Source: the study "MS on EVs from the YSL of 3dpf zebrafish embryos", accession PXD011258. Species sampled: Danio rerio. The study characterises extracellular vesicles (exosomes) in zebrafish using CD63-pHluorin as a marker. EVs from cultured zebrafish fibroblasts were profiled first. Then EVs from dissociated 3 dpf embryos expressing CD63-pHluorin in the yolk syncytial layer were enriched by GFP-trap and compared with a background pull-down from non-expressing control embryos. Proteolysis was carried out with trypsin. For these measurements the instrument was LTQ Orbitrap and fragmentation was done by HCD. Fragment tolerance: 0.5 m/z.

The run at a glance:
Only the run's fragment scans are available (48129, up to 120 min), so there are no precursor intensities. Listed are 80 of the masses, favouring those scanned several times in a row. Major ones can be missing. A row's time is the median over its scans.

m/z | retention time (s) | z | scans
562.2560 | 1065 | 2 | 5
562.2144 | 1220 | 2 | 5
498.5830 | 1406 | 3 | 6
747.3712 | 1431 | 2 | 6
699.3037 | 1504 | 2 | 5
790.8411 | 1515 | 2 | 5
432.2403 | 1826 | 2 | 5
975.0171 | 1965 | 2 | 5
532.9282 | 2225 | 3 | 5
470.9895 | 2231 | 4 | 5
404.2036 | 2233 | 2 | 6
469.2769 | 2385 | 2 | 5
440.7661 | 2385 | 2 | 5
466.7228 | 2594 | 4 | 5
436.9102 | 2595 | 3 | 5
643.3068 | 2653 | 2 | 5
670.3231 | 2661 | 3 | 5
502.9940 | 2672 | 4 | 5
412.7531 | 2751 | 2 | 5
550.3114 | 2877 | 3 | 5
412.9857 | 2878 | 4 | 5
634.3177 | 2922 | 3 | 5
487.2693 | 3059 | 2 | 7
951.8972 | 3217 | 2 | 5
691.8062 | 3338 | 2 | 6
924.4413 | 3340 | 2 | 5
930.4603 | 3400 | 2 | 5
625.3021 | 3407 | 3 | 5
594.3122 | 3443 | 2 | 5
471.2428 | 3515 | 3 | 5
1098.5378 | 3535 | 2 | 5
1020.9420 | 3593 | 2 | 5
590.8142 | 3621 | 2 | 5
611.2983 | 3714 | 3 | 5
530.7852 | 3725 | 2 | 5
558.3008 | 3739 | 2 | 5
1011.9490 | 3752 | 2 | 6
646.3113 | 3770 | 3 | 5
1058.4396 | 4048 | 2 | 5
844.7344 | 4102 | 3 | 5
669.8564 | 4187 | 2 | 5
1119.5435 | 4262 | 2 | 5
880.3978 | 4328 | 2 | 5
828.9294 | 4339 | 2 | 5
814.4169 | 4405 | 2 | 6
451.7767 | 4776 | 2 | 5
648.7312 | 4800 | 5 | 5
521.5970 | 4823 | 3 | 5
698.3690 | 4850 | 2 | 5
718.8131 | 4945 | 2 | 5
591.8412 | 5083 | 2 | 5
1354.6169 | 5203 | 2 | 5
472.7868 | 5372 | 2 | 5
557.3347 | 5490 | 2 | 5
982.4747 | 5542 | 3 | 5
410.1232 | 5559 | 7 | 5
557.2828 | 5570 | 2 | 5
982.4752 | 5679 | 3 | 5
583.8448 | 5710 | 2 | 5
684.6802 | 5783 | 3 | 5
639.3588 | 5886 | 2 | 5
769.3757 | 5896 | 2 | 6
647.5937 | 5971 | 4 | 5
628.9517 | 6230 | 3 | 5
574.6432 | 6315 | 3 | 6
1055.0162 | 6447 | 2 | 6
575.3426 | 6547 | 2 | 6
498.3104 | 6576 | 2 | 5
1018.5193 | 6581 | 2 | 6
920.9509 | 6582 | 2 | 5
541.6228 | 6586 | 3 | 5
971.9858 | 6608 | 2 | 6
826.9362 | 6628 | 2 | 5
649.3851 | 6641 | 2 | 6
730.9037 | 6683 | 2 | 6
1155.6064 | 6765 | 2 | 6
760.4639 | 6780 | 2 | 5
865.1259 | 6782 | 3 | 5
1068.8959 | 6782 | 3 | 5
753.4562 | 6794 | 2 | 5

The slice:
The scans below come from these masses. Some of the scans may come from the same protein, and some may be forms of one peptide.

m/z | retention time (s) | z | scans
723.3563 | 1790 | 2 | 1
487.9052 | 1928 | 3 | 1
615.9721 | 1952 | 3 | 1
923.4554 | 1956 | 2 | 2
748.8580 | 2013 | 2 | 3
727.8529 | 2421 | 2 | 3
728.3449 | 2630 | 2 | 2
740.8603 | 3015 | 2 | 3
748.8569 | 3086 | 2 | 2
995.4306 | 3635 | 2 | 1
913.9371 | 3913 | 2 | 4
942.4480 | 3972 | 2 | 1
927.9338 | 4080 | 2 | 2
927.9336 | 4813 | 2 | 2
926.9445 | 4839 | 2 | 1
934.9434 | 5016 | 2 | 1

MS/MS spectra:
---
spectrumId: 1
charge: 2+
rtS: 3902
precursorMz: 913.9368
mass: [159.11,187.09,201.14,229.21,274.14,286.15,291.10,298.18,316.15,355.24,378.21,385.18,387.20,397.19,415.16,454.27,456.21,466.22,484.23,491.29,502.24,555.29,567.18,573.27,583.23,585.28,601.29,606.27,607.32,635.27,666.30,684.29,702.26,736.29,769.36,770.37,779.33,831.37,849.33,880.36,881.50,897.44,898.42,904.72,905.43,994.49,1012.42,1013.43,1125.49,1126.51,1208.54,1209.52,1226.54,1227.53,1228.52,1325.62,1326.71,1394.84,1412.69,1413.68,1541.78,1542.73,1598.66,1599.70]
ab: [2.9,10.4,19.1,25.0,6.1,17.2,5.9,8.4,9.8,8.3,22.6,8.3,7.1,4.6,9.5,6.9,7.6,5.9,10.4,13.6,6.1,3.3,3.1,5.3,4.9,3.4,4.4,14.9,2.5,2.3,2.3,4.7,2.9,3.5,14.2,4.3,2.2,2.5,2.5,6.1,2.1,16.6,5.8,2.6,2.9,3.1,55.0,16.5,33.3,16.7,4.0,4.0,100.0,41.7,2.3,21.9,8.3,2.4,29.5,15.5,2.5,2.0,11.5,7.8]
Identified fragments: y3 +GSK (291.10), y4 +S (378.21), y5 +I (491.29), y6 +D (606.27), y7 +Y (769.36), y8 +Q (897.44), y9 +D (1012.42), y10 +L (1125.49), y11 +T (1226.54), y12 +V (1325.62), y13 +S (1412.69), y14 +E (1541.78), y15 +G (1598.66), b2 +VE (229.21), b3 +G (286.15), b4 +E (415.16), b5 +S (502.24), b6 +V (601.29), b7 +T (702.26), y3-NH3 (274.14), y8-NH3 (880.36), y9-H2O (994.49), y11-H2O (1208.54), y11-NH3 (1209.52), b4-H2O (397.19), b5-H2O (484.23), b6-H2O (583.23), b7-H2O (684.29), a2 (201.14), a4 (387.20), a6 (573.27), y6 isotope (607.32), y7 isotope (770.37), y8-NH3 isotope (881.50), y8 isotope (898.42), y9 isotope (1013.43), y10 isotope (1126.51), y11 isotope (1227.53), y12 isotope (1326.71), y13 isotope (1413.68), y14 isotope (1542.73), y15 isotope (1599.70)
Match: VEGESVTLDQYDISGSK
Match confidence: almost certain, 99%
Source protein: Calcium-transporting ATPase (atp2a1, Q642Z0)

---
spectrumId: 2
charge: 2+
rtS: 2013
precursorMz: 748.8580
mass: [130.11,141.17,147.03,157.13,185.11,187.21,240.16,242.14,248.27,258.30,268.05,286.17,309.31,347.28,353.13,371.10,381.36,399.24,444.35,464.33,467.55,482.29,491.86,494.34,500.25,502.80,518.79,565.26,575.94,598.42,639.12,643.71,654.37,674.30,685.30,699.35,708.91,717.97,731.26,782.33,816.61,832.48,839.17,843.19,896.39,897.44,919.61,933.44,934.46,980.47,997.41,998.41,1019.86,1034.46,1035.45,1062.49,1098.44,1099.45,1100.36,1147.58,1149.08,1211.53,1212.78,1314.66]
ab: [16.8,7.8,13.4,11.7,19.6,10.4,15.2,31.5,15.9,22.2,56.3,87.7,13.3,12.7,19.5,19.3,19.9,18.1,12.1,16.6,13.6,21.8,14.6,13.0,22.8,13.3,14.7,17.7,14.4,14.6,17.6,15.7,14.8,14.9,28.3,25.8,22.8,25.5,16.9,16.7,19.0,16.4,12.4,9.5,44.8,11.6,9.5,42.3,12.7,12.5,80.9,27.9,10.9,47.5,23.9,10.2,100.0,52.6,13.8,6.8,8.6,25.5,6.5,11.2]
Identified fragments: y1 +K (147.03), y2 +T (248.27), y3 +V (347.28), y5 +M[Oxidation]C[Carbamidomethyl] (654.37), y6 +Q (782.33), y7 +N (896.39), y8 +T (997.41), y9 +T (1098.44), y10 +L (1211.53), y12 2+ +GT (685.30), b2 +[Delta:H(2)C(2)]-TG (185.11), b3 +T (286.17), b4 +L (399.24), b5 +T (500.25), y1-NH3 (130.11), b3-H2O (268.05), b5-H2O (482.29), a2 (157.13), y7 isotope (897.44), y8 isotope (998.41), y9 isotope (1099.45)
Match: [Delta:H(2)C(2)]-TGTLTTNQM[Oxidation]C[Carbamidomethyl]VTK
Match confidence: highly likely, 85%
Source protein: Calcium-transporting ATPase (atp2a1, Q642Z0)

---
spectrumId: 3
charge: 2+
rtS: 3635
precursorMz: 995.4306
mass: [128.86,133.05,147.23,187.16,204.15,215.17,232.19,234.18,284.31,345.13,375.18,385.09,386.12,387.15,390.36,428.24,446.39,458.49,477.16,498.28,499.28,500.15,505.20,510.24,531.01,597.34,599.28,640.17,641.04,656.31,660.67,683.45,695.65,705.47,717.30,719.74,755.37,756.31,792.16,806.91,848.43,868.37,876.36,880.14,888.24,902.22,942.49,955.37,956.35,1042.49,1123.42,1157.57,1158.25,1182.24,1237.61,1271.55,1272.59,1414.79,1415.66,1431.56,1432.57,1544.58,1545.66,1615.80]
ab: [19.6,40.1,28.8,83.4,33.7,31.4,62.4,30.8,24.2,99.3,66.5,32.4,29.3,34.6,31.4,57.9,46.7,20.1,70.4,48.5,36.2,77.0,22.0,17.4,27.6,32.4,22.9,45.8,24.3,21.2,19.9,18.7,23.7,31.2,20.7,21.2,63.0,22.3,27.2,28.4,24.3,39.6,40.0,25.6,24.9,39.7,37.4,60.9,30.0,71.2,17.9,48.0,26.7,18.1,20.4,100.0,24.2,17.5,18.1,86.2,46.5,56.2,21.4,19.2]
Identified fragments: y1 +K (147.23), y2 +S (234.18), y4 +NE (477.16), y5 +Y (640.17), y6 +D (755.37), y7 +L (868.37), y8 +S (955.37), y9 +S (1042.49), y10 +D (1157.57), y11 +N (1271.55), y12 +C[Carbamidomethyl] (1431.56), y13 +L (1544.58), y14 +A (1615.80), y15 2+ +C[Carbamidomethyl] (888.24), b2 +TI (215.17), b3 +C[Carbamidomethyl] (375.18), b4 +A (446.39), b4-H2O (428.24), a2 (187.16), y5 isotope (641.04), y6 isotope (756.31), y8 isotope (956.35), y11 isotope (1272.59), y12 isotope (1432.57), y13 isotope (1545.66)
Match: TIC[Carbamidomethyl]ALC[Carbamidomethyl]NDSSLDYNESK
Match confidence: almost certain, 99%
Source protein: Calcium-transporting ATPase (atp2a1, Q642Z0)

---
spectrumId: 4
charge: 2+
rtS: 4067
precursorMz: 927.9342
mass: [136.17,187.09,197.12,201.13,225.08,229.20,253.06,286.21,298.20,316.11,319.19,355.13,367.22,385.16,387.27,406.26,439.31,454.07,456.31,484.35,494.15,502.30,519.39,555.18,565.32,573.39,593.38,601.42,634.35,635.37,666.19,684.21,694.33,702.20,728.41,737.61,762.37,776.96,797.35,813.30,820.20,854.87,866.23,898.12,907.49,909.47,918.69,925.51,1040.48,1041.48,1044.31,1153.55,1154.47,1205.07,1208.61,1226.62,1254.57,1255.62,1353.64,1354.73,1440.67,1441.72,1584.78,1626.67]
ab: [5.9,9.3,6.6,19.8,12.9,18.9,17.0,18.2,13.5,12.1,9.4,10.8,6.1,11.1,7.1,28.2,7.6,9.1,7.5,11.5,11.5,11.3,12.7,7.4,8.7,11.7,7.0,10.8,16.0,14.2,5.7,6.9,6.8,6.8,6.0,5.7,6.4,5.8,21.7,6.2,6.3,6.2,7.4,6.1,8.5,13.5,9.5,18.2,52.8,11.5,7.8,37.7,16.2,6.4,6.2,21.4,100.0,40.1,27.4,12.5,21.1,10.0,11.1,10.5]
Relative to scan 1, the neutral mass is about 27.99 Da heavier. Recurring here: that scan's b2, b3 and b6. Moved by the same mass: that scan's y3 to 319.19, y4 to 406.26, y5 to 519.39, y6 to 634.35, y7 to 797.35.
Identified fragments: y3 +GS[Formyl]K (319.19), y4 +S (406.26), y5 +I (519.39), y6 +D (634.35), y7 +Y (797.35), y8 +Q (925.51), y9 +D (1040.48), y10 +L (1153.55), y11 +T (1254.57), y12 +V (1353.64), y13 +S (1440.67), y15 +GE (1626.67), b2 +VE (229.20), b3 +G (286.21), b6 +ESV (601.42), y8-H2O (907.49), b5-H2O (484.35), b7-H2O (684.21), a2 (201.13), a4 (387.27), a6 (573.39), b5 or y5-NH3 (502.30), Y immonium (136.17), y10 isotope (1154.47), y11 isotope (1255.62), y12 isotope (1354.73), y13 isotope (1441.72)
Match: VEGESVTLDQYDISGS[Formyl]K
Match confidence: more likely than not, 80%
Not ruled out: VEGESVTLDQYDIS[Formyl]GSK (less likely, 5%)
Too few site-determining ions to place the modification firmly.
Source protein: Calcium-transporting ATPase (atp2a1, Q642Z0)

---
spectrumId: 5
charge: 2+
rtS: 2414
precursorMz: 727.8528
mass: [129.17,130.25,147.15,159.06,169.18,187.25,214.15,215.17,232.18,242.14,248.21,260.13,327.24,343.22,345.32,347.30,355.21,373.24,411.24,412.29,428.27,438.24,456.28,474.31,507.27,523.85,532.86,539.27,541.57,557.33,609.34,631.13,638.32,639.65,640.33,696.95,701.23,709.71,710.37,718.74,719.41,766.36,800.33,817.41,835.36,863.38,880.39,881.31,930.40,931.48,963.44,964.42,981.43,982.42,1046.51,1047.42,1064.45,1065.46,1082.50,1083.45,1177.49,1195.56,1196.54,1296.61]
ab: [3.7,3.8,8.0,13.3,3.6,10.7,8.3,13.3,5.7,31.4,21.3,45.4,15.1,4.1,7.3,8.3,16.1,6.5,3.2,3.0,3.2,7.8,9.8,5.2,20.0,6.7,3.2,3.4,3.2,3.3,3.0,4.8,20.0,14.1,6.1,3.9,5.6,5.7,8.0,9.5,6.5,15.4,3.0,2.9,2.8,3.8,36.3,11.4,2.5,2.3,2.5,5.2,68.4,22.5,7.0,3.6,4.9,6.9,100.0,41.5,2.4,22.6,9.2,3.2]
Relative to scan 2, this peptide measures about 42.01 Da lighter. Shared peaks include scan 2's y1, y2 and y3.
Identified fragments: y1 +K (147.15), y2 +T (248.21), y3 +V (347.30), y4 +C[Carbamidomethyl] (507.27), y5 +M (638.32), y6 +Q (766.36), y7 +N (880.39), y8 +T (981.43), y9 +T (1082.50), y10 +L (1195.56), y11 +T (1296.61), b2 +TG (159.06), b3 +T (260.13), b4 +L (373.24), b5 +T (474.31), b8 +TNQ (817.41), y1-H2O (129.17), y7-NH3 (863.38), y8-H2O (963.44), y8-NH3 (964.42), y9-H2O (1064.45), y9-NH3 (1065.46), y10-H2O (1177.49), b3-H2O (242.14), b4-H2O (355.21), b5-H2O (456.28), b6-H2O (557.33), b8-NH3 (800.33), b9-H2O (930.40), a3 (232.18), parent-H2O 2+ (718.74), y7 isotope (881.31), y8 isotope (982.42), y9 isotope (1083.45), y10 isotope (1196.54)
Match: TGTLTTNQMC[Carbamidomethyl]VTK
Match confidence: almost certain, 99%
Source protein: Calcium-transporting ATPase (atp2a1, Q642Z0)

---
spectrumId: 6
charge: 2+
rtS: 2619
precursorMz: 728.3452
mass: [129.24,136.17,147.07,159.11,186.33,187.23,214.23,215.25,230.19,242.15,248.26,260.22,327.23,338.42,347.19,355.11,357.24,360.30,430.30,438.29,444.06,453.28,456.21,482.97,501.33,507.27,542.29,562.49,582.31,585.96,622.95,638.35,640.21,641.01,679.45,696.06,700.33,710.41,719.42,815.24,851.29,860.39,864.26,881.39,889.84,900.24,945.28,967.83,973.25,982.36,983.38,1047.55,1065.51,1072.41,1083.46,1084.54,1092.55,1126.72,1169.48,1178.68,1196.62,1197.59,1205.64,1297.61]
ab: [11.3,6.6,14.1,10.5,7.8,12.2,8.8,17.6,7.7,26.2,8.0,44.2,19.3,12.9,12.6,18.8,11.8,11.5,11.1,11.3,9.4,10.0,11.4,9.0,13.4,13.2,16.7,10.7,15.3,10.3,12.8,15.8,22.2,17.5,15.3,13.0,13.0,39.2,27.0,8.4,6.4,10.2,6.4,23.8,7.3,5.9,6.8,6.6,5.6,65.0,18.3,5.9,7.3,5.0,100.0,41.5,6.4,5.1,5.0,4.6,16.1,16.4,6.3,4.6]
Relative to scan 5, the neutral mass is about 0.98 Da heavier. Shared peaks include that scan's b2, b3, y1, y2, y3, y4 and y5.
Identified fragments: y1 +K (147.07), y2 +T (248.26), y3 +V (347.19), y4 +C[Carbamidomethyl] (507.27), y5 +M (638.35), y7 +N[Deamidated]Q (881.39), y8 +T (982.36), y9 +T (1083.46), y9 2+ (542.29), y10 +L (1196.62), y11 +T (1297.61), b2 +TG (159.11), b3 +T (260.22), y2-H2O (230.19), y7-NH3 (864.26), y9-H2O (1065.51), y10-H2O (1178.68), b3-H2O (242.15), b4-H2O (355.11), b5-H2O (456.21), b10-NH3 (1092.55), parent-H2O 2+ (719.42), y8 isotope (983.38), y9 isotope (1084.54)
Match: TGTLTTN[Deamidated]QMC[Carbamidomethyl]VTK
Match confidence: about even, 50%
Not ruled out: TGTLTTNQ[Deamidated]MC[Carbamidomethyl]VTK (about even, 45%)
Too few site-determining ions to place the modification firmly.
Source protein: Calcium-transporting ATPase (atp2a1, Q642Z0)

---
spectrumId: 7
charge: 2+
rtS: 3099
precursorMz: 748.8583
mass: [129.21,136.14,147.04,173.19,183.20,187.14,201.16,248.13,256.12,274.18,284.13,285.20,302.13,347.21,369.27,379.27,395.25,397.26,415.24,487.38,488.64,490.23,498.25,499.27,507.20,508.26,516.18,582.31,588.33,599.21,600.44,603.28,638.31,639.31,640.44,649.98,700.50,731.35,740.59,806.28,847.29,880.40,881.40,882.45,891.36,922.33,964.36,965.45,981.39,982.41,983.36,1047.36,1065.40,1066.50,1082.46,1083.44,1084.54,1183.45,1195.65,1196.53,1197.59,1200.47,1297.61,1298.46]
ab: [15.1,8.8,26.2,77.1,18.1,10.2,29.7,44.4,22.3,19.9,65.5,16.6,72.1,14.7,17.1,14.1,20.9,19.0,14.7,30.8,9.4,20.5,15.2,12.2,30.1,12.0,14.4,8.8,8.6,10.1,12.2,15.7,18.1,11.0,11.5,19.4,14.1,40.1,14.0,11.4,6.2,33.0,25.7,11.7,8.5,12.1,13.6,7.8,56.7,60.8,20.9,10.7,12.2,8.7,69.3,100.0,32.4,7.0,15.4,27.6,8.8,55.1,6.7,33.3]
Against scan 5, the neutral mass is about 42.01 Da heavier. Shared peaks include that scan's y2, y3, y4, y5, y7, y8, y9 and y10. Moved by the same mass: that scan's b2 to 201.16, b3 to 302.13, b4 to 415.24, b5 to 516.18.
Identified fragments: y1 +K (147.04), y2 +T (248.13), y3 +V (347.21), y4 +C[Carbamidomethyl] (507.20), y5 +M (638.31), y7 +NQ (880.40), y8 +T (981.39), y9 +T (1082.46), y10 +L (1195.65), b2 +[Acetyl]-TG (201.16), b3 +T (302.13), b4 +L (415.24), b5 +T (516.18), b7 +TN (731.35), y4-NH3 (490.23), y8-NH3 (964.36), y9-NH3 (1065.40), b3-H2O (284.13), b4-H2O (397.26), b5-H2O (498.25), b6-H2O (599.21), a2 (173.19), a3 (274.18), y4 isotope (508.26), y8-NH3 isotope (965.45), y9-NH3 isotope (1066.50)
Match: [Acetyl]-TGTLTTNQMC[Carbamidomethyl]VTK
Match confidence: highly likely, 85%
Source protein: Calcium-transporting ATPase (atp2a1, Q642Z0)

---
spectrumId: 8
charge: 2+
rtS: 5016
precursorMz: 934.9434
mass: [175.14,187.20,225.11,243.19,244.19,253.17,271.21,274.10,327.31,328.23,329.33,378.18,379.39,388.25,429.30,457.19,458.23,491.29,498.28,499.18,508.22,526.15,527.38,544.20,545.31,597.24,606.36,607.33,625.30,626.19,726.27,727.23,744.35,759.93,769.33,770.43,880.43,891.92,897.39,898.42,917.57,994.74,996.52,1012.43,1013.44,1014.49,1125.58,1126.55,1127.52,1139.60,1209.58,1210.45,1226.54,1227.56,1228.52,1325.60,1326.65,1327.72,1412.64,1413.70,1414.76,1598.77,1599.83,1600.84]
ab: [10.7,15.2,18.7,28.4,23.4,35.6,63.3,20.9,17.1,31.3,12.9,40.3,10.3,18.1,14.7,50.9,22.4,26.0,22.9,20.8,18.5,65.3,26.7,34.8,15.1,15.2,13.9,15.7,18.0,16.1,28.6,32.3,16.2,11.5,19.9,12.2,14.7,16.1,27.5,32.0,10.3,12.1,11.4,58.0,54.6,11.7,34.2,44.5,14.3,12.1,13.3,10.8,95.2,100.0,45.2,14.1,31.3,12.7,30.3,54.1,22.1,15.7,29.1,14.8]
Against scan 1, the neutral mass is about 42.01 Da heavier. Shared peaks include that scan's y7, y8, y9, y10, y11, y12, y13 and y15. Moved by the same mass: that scan's b2 to 271.21, b3 to 328.23, b4 to 457.19, b5 to 544.20, b7 to 744.35.
Identified fragments: y4 (378.18), y5 +I (491.29), y6 +D (606.36), y7 +Y (769.33), y8 +Q (897.39), y9 +D (1012.43), y10 +L (1125.58), y11 +T (1226.54), y12 +V (1325.60), y13 +S (1412.64), y15 +GE (1598.77), b2 +[Acetyl]-VE (271.21), b3 +G (328.23), b4 +E (457.19), b5 +S (544.20), b7 +VT (744.35), y3-NH3 (274.10), y8-NH3 (880.43), y11-NH3 (1209.58), b2-H2O (253.17), b5-H2O (526.15), b6-H2O (625.30), b7-H2O (726.27), a2 (243.19), b5 isotope (545.31), y7 isotope (770.43), y11-NH3 isotope (1210.45)
Match: [Acetyl]-VEGESVTLDQYDISGSK
Match confidence: more likely than not, 75%
Source protein: Calcium-transporting ATPase (atp2a1, Q642Z0), if the peptide is right

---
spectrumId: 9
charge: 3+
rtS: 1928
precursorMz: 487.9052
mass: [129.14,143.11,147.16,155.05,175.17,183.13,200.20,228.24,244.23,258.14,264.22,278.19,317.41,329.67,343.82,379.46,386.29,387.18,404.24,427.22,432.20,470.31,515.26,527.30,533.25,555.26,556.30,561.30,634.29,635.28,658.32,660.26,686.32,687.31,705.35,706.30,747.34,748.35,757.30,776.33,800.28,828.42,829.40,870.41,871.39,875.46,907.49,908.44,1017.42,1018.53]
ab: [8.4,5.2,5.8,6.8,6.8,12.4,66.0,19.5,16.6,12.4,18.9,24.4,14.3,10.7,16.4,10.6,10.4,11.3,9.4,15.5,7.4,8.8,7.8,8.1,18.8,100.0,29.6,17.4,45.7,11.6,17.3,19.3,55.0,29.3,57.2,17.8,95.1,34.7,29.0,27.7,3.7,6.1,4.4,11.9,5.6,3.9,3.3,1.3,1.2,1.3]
Identified fragments: y1 +K (147.16), y3 +QE (404.24), y4 +E (533.25), y5 +T (634.29), y6 +A (705.35), y7 +A (776.33), y8 +M (907.49), b3 +[Acetyl]-IRD (427.22), b4 +Q (555.26), b4 2+ (278.19), b5 +M (686.32), b5 2+ (343.82), b6 +A (757.30), b6 2+ (379.46), b7 +A (828.42), y1-H2O (129.14), y2-H2O (258.14), y3-H2O (386.29), y3-NH3 (387.18), y4-H2O (515.26), y9-H2O (1017.42), a4 (527.30), b11 2+ or a5 (658.32), b4 isotope (556.30), y5 isotope (635.28), b5 isotope (687.31), y6 isotope (706.30), y8 isotope (908.44)
Match: [Acetyl]-IRDQMAATEQEK
Match confidence: highly likely, 85%
Source protein: Calcium-transporting ATPase (atp2a1, Q642Z0)

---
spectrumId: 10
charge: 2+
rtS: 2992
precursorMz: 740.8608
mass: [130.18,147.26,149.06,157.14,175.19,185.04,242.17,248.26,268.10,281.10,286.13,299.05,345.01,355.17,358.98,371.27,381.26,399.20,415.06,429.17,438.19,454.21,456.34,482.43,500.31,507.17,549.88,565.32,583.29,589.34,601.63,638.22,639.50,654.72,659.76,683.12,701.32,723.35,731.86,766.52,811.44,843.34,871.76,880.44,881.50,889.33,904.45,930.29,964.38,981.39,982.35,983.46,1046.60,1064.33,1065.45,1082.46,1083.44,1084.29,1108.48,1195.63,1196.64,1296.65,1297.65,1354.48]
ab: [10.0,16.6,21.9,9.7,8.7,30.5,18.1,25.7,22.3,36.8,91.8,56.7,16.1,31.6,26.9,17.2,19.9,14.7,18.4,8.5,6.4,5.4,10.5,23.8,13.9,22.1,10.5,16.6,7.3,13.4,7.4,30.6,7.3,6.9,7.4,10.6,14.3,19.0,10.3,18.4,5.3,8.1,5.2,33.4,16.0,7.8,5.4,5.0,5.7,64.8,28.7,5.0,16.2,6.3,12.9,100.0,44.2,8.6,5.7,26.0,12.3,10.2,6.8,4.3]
Compared with scan 2, the neutral mass is about 15.99 Da lighter. Recurring here: scan 2's b2, b3, b4, b5, y1 and y2. Shifted by that mass: that scan's y5 to 638.22, y6 to 766.52, y7 to 880.44, y8 to 981.39, y9 to 1082.46.
Identified fragments: y1 +K (147.26), y2 +T (248.26), y4 +C[Carbamidomethyl]V (507.17), y5 +M (638.22), y6 +Q (766.52), y7 +N (880.44), y8 +T (981.39), y9 +T (1082.46), y10 +L (1195.63), y11 +T (1296.65), b2 +[Delta:H(2)C(2)]-TG (185.04), b3 +T (286.13), b4 +L (399.20), b5 +T (500.31), b8 +TNQ (843.34), y1-NH3 (130.18), y8-NH3 (964.38), y9-H2O (1064.33), y9-NH3 (1065.45), b3-H2O (268.10), b4-H2O (381.26), b6-H2O (583.29), a2 (157.14), a4 (371.27), b5-H2O or y8-H2O 2+ (482.43), parent-H2O 2+ (731.86), y7 isotope (881.50), y8 isotope (982.35), y9 isotope (1083.44), y10 isotope (1196.64), y11 isotope (1297.65)
Match: [Delta:H(2)C(2)]-TGTLTTNQMC[Carbamidomethyl]VTK
Match confidence: highly likely, 85%
Source protein: Calcium-transporting ATPase (atp2a1, Q642Z0)

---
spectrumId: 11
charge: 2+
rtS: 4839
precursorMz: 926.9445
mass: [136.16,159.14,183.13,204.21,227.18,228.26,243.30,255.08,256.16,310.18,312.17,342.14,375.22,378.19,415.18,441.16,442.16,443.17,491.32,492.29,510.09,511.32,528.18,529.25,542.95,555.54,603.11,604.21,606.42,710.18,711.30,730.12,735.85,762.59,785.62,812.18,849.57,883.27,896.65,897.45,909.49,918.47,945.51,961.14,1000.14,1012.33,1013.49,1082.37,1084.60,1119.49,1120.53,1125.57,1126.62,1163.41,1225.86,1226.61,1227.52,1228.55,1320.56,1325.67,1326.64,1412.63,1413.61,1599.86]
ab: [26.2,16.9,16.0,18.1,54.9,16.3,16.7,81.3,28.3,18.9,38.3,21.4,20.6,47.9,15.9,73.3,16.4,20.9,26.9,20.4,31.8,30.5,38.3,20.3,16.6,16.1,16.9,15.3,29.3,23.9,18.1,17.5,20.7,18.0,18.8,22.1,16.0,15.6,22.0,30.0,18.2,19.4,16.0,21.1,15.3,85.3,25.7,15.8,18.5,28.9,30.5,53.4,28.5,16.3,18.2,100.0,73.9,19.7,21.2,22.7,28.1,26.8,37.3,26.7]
Against scan 1, the neutral mass is about 26.02 Da heavier. Recurring here: scan 1's y5, y6, y8, y9, y10, y11, y12 and y13. Moved by the same mass: that scan's b2 to 255.08, b3 to 312.17, b4 to 441.16, b5 to 528.18.
Identified fragments: y4 (378.19), y5 +I (491.32), y6 +D (606.42), y8 +QY (897.45), y9 +D (1012.33), y10 +L (1125.57), y11 +T (1226.61), y12 +V (1325.67), y13 +S (1412.63), b2 +[Delta:H(2)C(2)]-VE (255.08), b3 +G (312.17), b4 +E (441.16), b5 +S (528.18), b10 (1084.60), a2 (227.18), Y immonium (136.16), b4 isotope (442.16), y9 isotope (1013.49), y10 isotope (1126.62), y11 isotope (1227.52)
Match: [Delta:H(2)C(2)]-VEGESVTLDQYDISGSK
Match confidence: highly likely, 85%
Source protein: Calcium-transporting ATPase (atp2a1, Q642Z0)

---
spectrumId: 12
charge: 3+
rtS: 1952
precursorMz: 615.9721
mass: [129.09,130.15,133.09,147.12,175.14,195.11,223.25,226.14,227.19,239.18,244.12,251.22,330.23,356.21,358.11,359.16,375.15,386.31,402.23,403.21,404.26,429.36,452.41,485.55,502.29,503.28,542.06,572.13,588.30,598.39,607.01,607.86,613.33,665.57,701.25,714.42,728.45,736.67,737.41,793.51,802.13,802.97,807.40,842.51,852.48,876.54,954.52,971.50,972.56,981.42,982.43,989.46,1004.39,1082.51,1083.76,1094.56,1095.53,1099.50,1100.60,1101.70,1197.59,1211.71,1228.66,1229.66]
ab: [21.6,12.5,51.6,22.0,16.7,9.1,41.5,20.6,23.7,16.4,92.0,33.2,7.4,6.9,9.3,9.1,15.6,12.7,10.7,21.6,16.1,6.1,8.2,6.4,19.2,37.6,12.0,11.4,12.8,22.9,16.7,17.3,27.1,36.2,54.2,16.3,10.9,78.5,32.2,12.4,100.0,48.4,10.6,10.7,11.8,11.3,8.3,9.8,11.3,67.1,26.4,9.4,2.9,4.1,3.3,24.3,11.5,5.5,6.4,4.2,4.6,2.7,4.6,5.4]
Identified fragments: y1 +K (147.12), y3 +QQ (403.21), y5 +PL (613.33), y6 +T (714.42), y7 +K (842.51), y8 +E (971.50), y9 +Q (1099.50), y10 +E (1228.66), y11 2+ +T (665.57), y12 2+ +A (701.25), y13 2+ +A (736.67), y14 2+ +M (802.13), b2 +DQ (244.12), b3 +M (375.15), b9 (1004.39), y1-H2O (129.09), y8-NH3 (954.52), y9-NH3 (1082.51), y10-NH3 (1211.71), b2-H2O (226.14), b3-NH3 or y6 2+ (358.11)
Match: DQMAATEQEKTPLQQK
Match confidence: almost certain, 99%
Source protein: Calcium-transporting ATPase (atp2a1, Q642Z0)

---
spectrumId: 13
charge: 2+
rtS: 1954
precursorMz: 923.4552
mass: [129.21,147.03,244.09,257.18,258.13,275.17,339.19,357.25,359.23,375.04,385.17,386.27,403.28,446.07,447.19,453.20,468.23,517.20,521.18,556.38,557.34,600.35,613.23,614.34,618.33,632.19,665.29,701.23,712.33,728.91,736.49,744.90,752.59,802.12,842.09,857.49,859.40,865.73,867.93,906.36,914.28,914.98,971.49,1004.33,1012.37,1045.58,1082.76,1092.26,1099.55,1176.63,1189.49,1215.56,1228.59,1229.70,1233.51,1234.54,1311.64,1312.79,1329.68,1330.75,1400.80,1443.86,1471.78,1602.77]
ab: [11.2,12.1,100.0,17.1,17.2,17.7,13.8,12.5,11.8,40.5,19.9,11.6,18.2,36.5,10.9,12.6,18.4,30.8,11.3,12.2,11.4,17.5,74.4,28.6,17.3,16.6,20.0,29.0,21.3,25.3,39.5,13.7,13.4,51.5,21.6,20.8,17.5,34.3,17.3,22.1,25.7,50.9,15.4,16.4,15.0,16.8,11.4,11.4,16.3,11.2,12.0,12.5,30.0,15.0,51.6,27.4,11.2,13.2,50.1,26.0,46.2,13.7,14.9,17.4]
The same neutral mass as scan 12, in a different charge state and at about the same time. Shared peaks include that scan's y3, y5, y8, y9, y10, y11 2+, y13 2+ and y14 2+.
Identified fragments: y1 +K (147.03), y2 +Q (275.17), y3 +Q (403.28), y5 +PL (613.23), y8 +EKT (971.49), y9 +Q (1099.55), y10 +E (1228.59), y11 +T (1329.68), y11 2+ (665.29), y12 +A (1400.80), y13 +A (1471.78), y13 2+ (736.49), y14 +M (1602.77), y14 2+ (802.12), y15 2+ +Q (865.73), b2 +DQ (244.09), b3 +M (375.04), b4 +A (446.07), b5 +A (517.20), b6 +T (618.33), b9 +EQE (1004.33), b11 +KT (1233.51), b13 +PL (1443.86), y2-H2O (257.18), y2-NH3 (258.13), y3-H2O (385.17), y11-H2O (1311.64), b3-H2O (357.25), b6-H2O (600.35), b11-H2O (1215.56), parent-H2O 2+ (914.28), b4 isotope (447.19), y5 isotope (614.34), y10 isotope (1229.70), b11 isotope (1234.54), y11 isotope (1330.75)
Match: DQMAATEQEKTPLQQK
Match confidence: almost certain, 99%
Source protein: Calcium-transporting ATPase (atp2a1, Q642Z0)

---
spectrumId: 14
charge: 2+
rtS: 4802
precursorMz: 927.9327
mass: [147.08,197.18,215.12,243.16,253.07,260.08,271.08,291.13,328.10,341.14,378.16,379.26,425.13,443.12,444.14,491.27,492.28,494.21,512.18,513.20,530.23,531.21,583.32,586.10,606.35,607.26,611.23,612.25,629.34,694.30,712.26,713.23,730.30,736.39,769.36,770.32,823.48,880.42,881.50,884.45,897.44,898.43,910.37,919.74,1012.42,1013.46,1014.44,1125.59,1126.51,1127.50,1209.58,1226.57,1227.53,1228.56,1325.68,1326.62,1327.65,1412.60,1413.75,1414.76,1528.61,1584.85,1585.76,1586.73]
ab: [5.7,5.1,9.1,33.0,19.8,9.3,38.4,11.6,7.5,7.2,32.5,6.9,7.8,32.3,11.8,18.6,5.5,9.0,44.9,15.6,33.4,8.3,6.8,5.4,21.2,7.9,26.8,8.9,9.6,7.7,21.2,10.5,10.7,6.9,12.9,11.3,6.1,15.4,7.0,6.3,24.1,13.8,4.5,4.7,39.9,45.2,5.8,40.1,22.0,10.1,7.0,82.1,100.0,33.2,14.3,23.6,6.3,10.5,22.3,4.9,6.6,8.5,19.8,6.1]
Against scan 1, this peptide measures about 27.99 Da heavier. The peaks in common include scan 1's y6, y7, y8, y9, y10, y11, y12 and y13. Moved by the same mass: scan 1's b4 to 443.12, b5 to 530.23, b6 to 629.34, b7 to 730.30.
Identified fragments: y1 +K (147.08), y3 +GS (291.13), y4 +S (378.16), y5 +I (491.27), y6 +D (606.35), y7 +Y (769.36), y8 +Q (897.44), y9 +D (1012.42), y10 +L (1125.59), y11 +T (1226.57), y12 +V (1325.68), y13 +S (1412.60), b4 (443.12), b5 +S (530.23), b6 +V (629.34), b7 +T (730.30), y8-NH3 (880.42), y11-NH3 (1209.58), b4-H2O (425.13), b5-H2O (512.18), b6-H2O (611.23), b7-H2O (712.26), y4 isotope (379.26), b4 isotope (444.14), y5 isotope (492.28), b5-H2O isotope (513.20), b5 isotope (531.21), y6 isotope (607.26), b6-H2O isotope (612.25), b7-H2O isotope (713.23), y8-NH3 isotope (881.50), y8 isotope (898.43), y10 isotope (1126.51)
Match: [Formyl]-VEGESVTLDQYDISGSK
Match confidence: about even, 55%
Source protein: Calcium-transporting ATPase (atp2a1, Q642Z0), if the peptide is right

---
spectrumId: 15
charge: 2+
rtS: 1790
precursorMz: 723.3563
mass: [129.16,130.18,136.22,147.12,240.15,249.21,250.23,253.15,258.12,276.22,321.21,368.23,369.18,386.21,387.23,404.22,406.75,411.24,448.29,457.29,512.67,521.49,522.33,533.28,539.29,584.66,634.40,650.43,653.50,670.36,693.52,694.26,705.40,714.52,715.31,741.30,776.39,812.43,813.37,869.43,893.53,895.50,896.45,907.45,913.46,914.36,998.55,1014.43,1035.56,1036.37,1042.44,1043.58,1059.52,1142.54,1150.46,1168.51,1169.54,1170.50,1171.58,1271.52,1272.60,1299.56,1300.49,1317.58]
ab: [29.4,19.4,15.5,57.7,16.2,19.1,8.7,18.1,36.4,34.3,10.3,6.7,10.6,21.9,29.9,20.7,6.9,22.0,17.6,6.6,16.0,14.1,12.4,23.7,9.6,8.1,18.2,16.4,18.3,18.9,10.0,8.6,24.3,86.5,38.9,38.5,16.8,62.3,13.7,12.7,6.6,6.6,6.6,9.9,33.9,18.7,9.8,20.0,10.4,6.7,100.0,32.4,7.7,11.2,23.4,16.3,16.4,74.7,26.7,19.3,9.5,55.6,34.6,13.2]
Compared with scan 9, the neutral mass is about 16.00 Da lighter. The peaks in common include scan 9's y1, y3, y4, y5, y6, y7 and y8. Shifted by that mass: that scan's b3 to 411.24, b4 to 539.29, b5 to 670.36, b6 to 741.30, b7 to 812.43.
Identified fragments: y1 +K (147.12), y2 +E (276.22), y3 +Q (404.22), y4 +E (533.28), y5 +T (634.40), y6 +A (705.40), y7 +A (776.39), y8 +M (907.45), y9 +Q (1035.56), y10 +D (1150.46), b3 +[Delta:H(2)C(2)]-IRD (411.24), b4 +Q (539.29), b5 +M (670.36), b6 +A (741.30), b7 +A (812.43), b7 2+ (406.75), b8 +T (913.46), b8 2+ (457.29), b9 +E (1042.44), b10 +Q (1170.50), b11 +E (1299.56), b11 2+ (650.43), y1-H2O (129.16), y2-H2O (258.12), y3-H2O (386.21), y3-NH3 (387.23), b8-H2O (895.50), b8-NH3 (896.45), a10 (1142.54), parent-H2O 2+ (714.52), b7 isotope (813.37), b8 isotope (914.36), y9 isotope (1036.37), b9 isotope (1043.58), b10 isotope (1171.58), b11 isotope (1300.49)
Match: [Delta:H(2)C(2)]-IRDQMAATEQEK
Match confidence: more likely than not, 70%
Source protein: Calcium-transporting ATPase (atp2a1, Q642Z0), if the peptide is right

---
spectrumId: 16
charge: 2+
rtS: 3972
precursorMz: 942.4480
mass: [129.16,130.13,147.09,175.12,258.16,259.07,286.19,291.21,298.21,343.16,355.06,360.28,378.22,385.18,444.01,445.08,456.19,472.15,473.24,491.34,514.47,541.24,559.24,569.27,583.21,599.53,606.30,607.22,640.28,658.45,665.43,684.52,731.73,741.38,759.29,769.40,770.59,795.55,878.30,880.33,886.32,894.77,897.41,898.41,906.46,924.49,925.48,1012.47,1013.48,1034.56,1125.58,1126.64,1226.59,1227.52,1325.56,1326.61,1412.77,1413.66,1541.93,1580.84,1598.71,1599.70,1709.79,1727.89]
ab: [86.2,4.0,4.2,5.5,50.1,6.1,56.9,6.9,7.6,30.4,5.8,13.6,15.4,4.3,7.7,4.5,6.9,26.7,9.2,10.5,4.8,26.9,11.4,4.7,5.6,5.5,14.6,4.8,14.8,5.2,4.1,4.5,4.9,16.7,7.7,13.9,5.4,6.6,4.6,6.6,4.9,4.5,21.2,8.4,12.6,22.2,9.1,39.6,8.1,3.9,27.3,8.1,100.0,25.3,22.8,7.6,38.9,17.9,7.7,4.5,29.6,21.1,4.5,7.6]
Compared with scan 1, the neutral mass is about 57.02 Da heavier. Recurring here: that scan's y7, y8, y9, y10, y11, y12, y13 and y15. Moved by the same mass: scan 1's b2 to 286.19, b3 to 343.16, b4 to 472.15, b5 to 559.24, b6 to 658.45.
Identified fragments: y1 +K (147.09), y3 +GS (291.21), y4 +S (378.22), y5 +I (491.34), y6 +D (606.30), y7 +Y (769.40), y8 +Q (897.41), y9 +D (1012.47), y10 +L (1125.58), y11 +T (1226.59), y12 +V (1325.56), y13 +S (1412.77), y15 +GE (1598.71), y16 +E (1727.89), b2 +[Carbamidomethyl]-VE (286.19), b3 +G (343.16), b4 +E (472.15), b5 +S (559.24), b6 +V (658.45), b7 +T (759.29), y4-H2O (360.28), y8-NH3 (880.33), y15-H2O (1580.84), b5-H2O (541.24), b6-H2O (640.28), b7-H2O (741.38), a1 (129.16), a2 (258.16), y6 isotope (607.22), y7 isotope (770.59), y8 isotope (898.41), y9 isotope (1013.48), y10 isotope (1126.64), y11 isotope (1227.52), y12 isotope (1326.61), y13 isotope (1413.66), y15 isotope (1599.70)
Match: [Carbamidomethyl]-VEGESVTLDQYDISGSK
Match confidence: more likely than not, 75%
Not ruled out: VE[Carbamidomethyl]GESVTLDQYDISGSK (less likely, 10%)
Too few site-determining ions to place the modification firmly.
Source protein: Calcium-transporting ATPase (atp2a1, Q642Z0), if the peptide is right

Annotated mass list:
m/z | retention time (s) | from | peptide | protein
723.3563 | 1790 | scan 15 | [Delta:H(2)C(2)]-IRDQMAATEQEK (uncertain) | atp2a1, if the peptide is right
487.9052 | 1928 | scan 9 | [Acetyl]-IRDQMAATEQEK | atp2a1
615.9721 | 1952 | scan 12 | DQMAATEQEKTPLQQK | atp2a1
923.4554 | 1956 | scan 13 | DQMAATEQEKTPLQQK | atp2a1
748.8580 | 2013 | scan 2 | [Delta:H(2)C(2)]-TGTLTTNQM[Oxidation]C[Carbamidomethyl]VTK | atp2a1
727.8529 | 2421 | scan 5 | TGTLTTNQMC[Carbamidomethyl]VTK | atp2a1
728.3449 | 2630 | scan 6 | TGTLTTN[Deamidated]QMC[Carbamidomethyl]VTK (site uncertain) | atp2a1
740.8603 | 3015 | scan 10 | [Delta:H(2)C(2)]-TGTLTTNQMC[Carbamidomethyl]VTK | atp2a1
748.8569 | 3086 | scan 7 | [Acetyl]-TGTLTTNQMC[Carbamidomethyl]VTK | atp2a1
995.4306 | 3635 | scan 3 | TIC[Carbamidomethyl]ALC[Carbamidomethyl]NDSSLDYNESK | atp2a1
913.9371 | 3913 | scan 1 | VEGESVTLDQYDISGSK | atp2a1
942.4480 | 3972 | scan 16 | [Carbamidomethyl]-VEGESVTLDQYDISGSK (uncertain) | atp2a1, if the peptide is right
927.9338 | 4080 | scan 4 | VEGESVTLDQYDISGS[Formyl]K (site uncertain) | atp2a1
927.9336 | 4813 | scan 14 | [Formyl]-VEGESVTLDQYDISGSK (uncertain) | atp2a1, if the peptide is right
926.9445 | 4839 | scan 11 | [Delta:H(2)C(2)]-VEGESVTLDQYDISGSK | atp2a1
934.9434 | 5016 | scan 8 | [Acetyl]-VEGESVTLDQYDISGSK (uncertain) | atp2a1, if the peptide is right

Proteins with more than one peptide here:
- Scans 1, 2, 3, 4, 5, 6, 7, 9, 10, 11, 12 and 13: 5 peptides of Calcium-transporting ATPase (atp2a1, Q642Z0). These scans cover residues 235-252, 353-365, 372-388 and 415-431 of its 994 residues. Scans 8, 14, 15 and 16 may belong here too.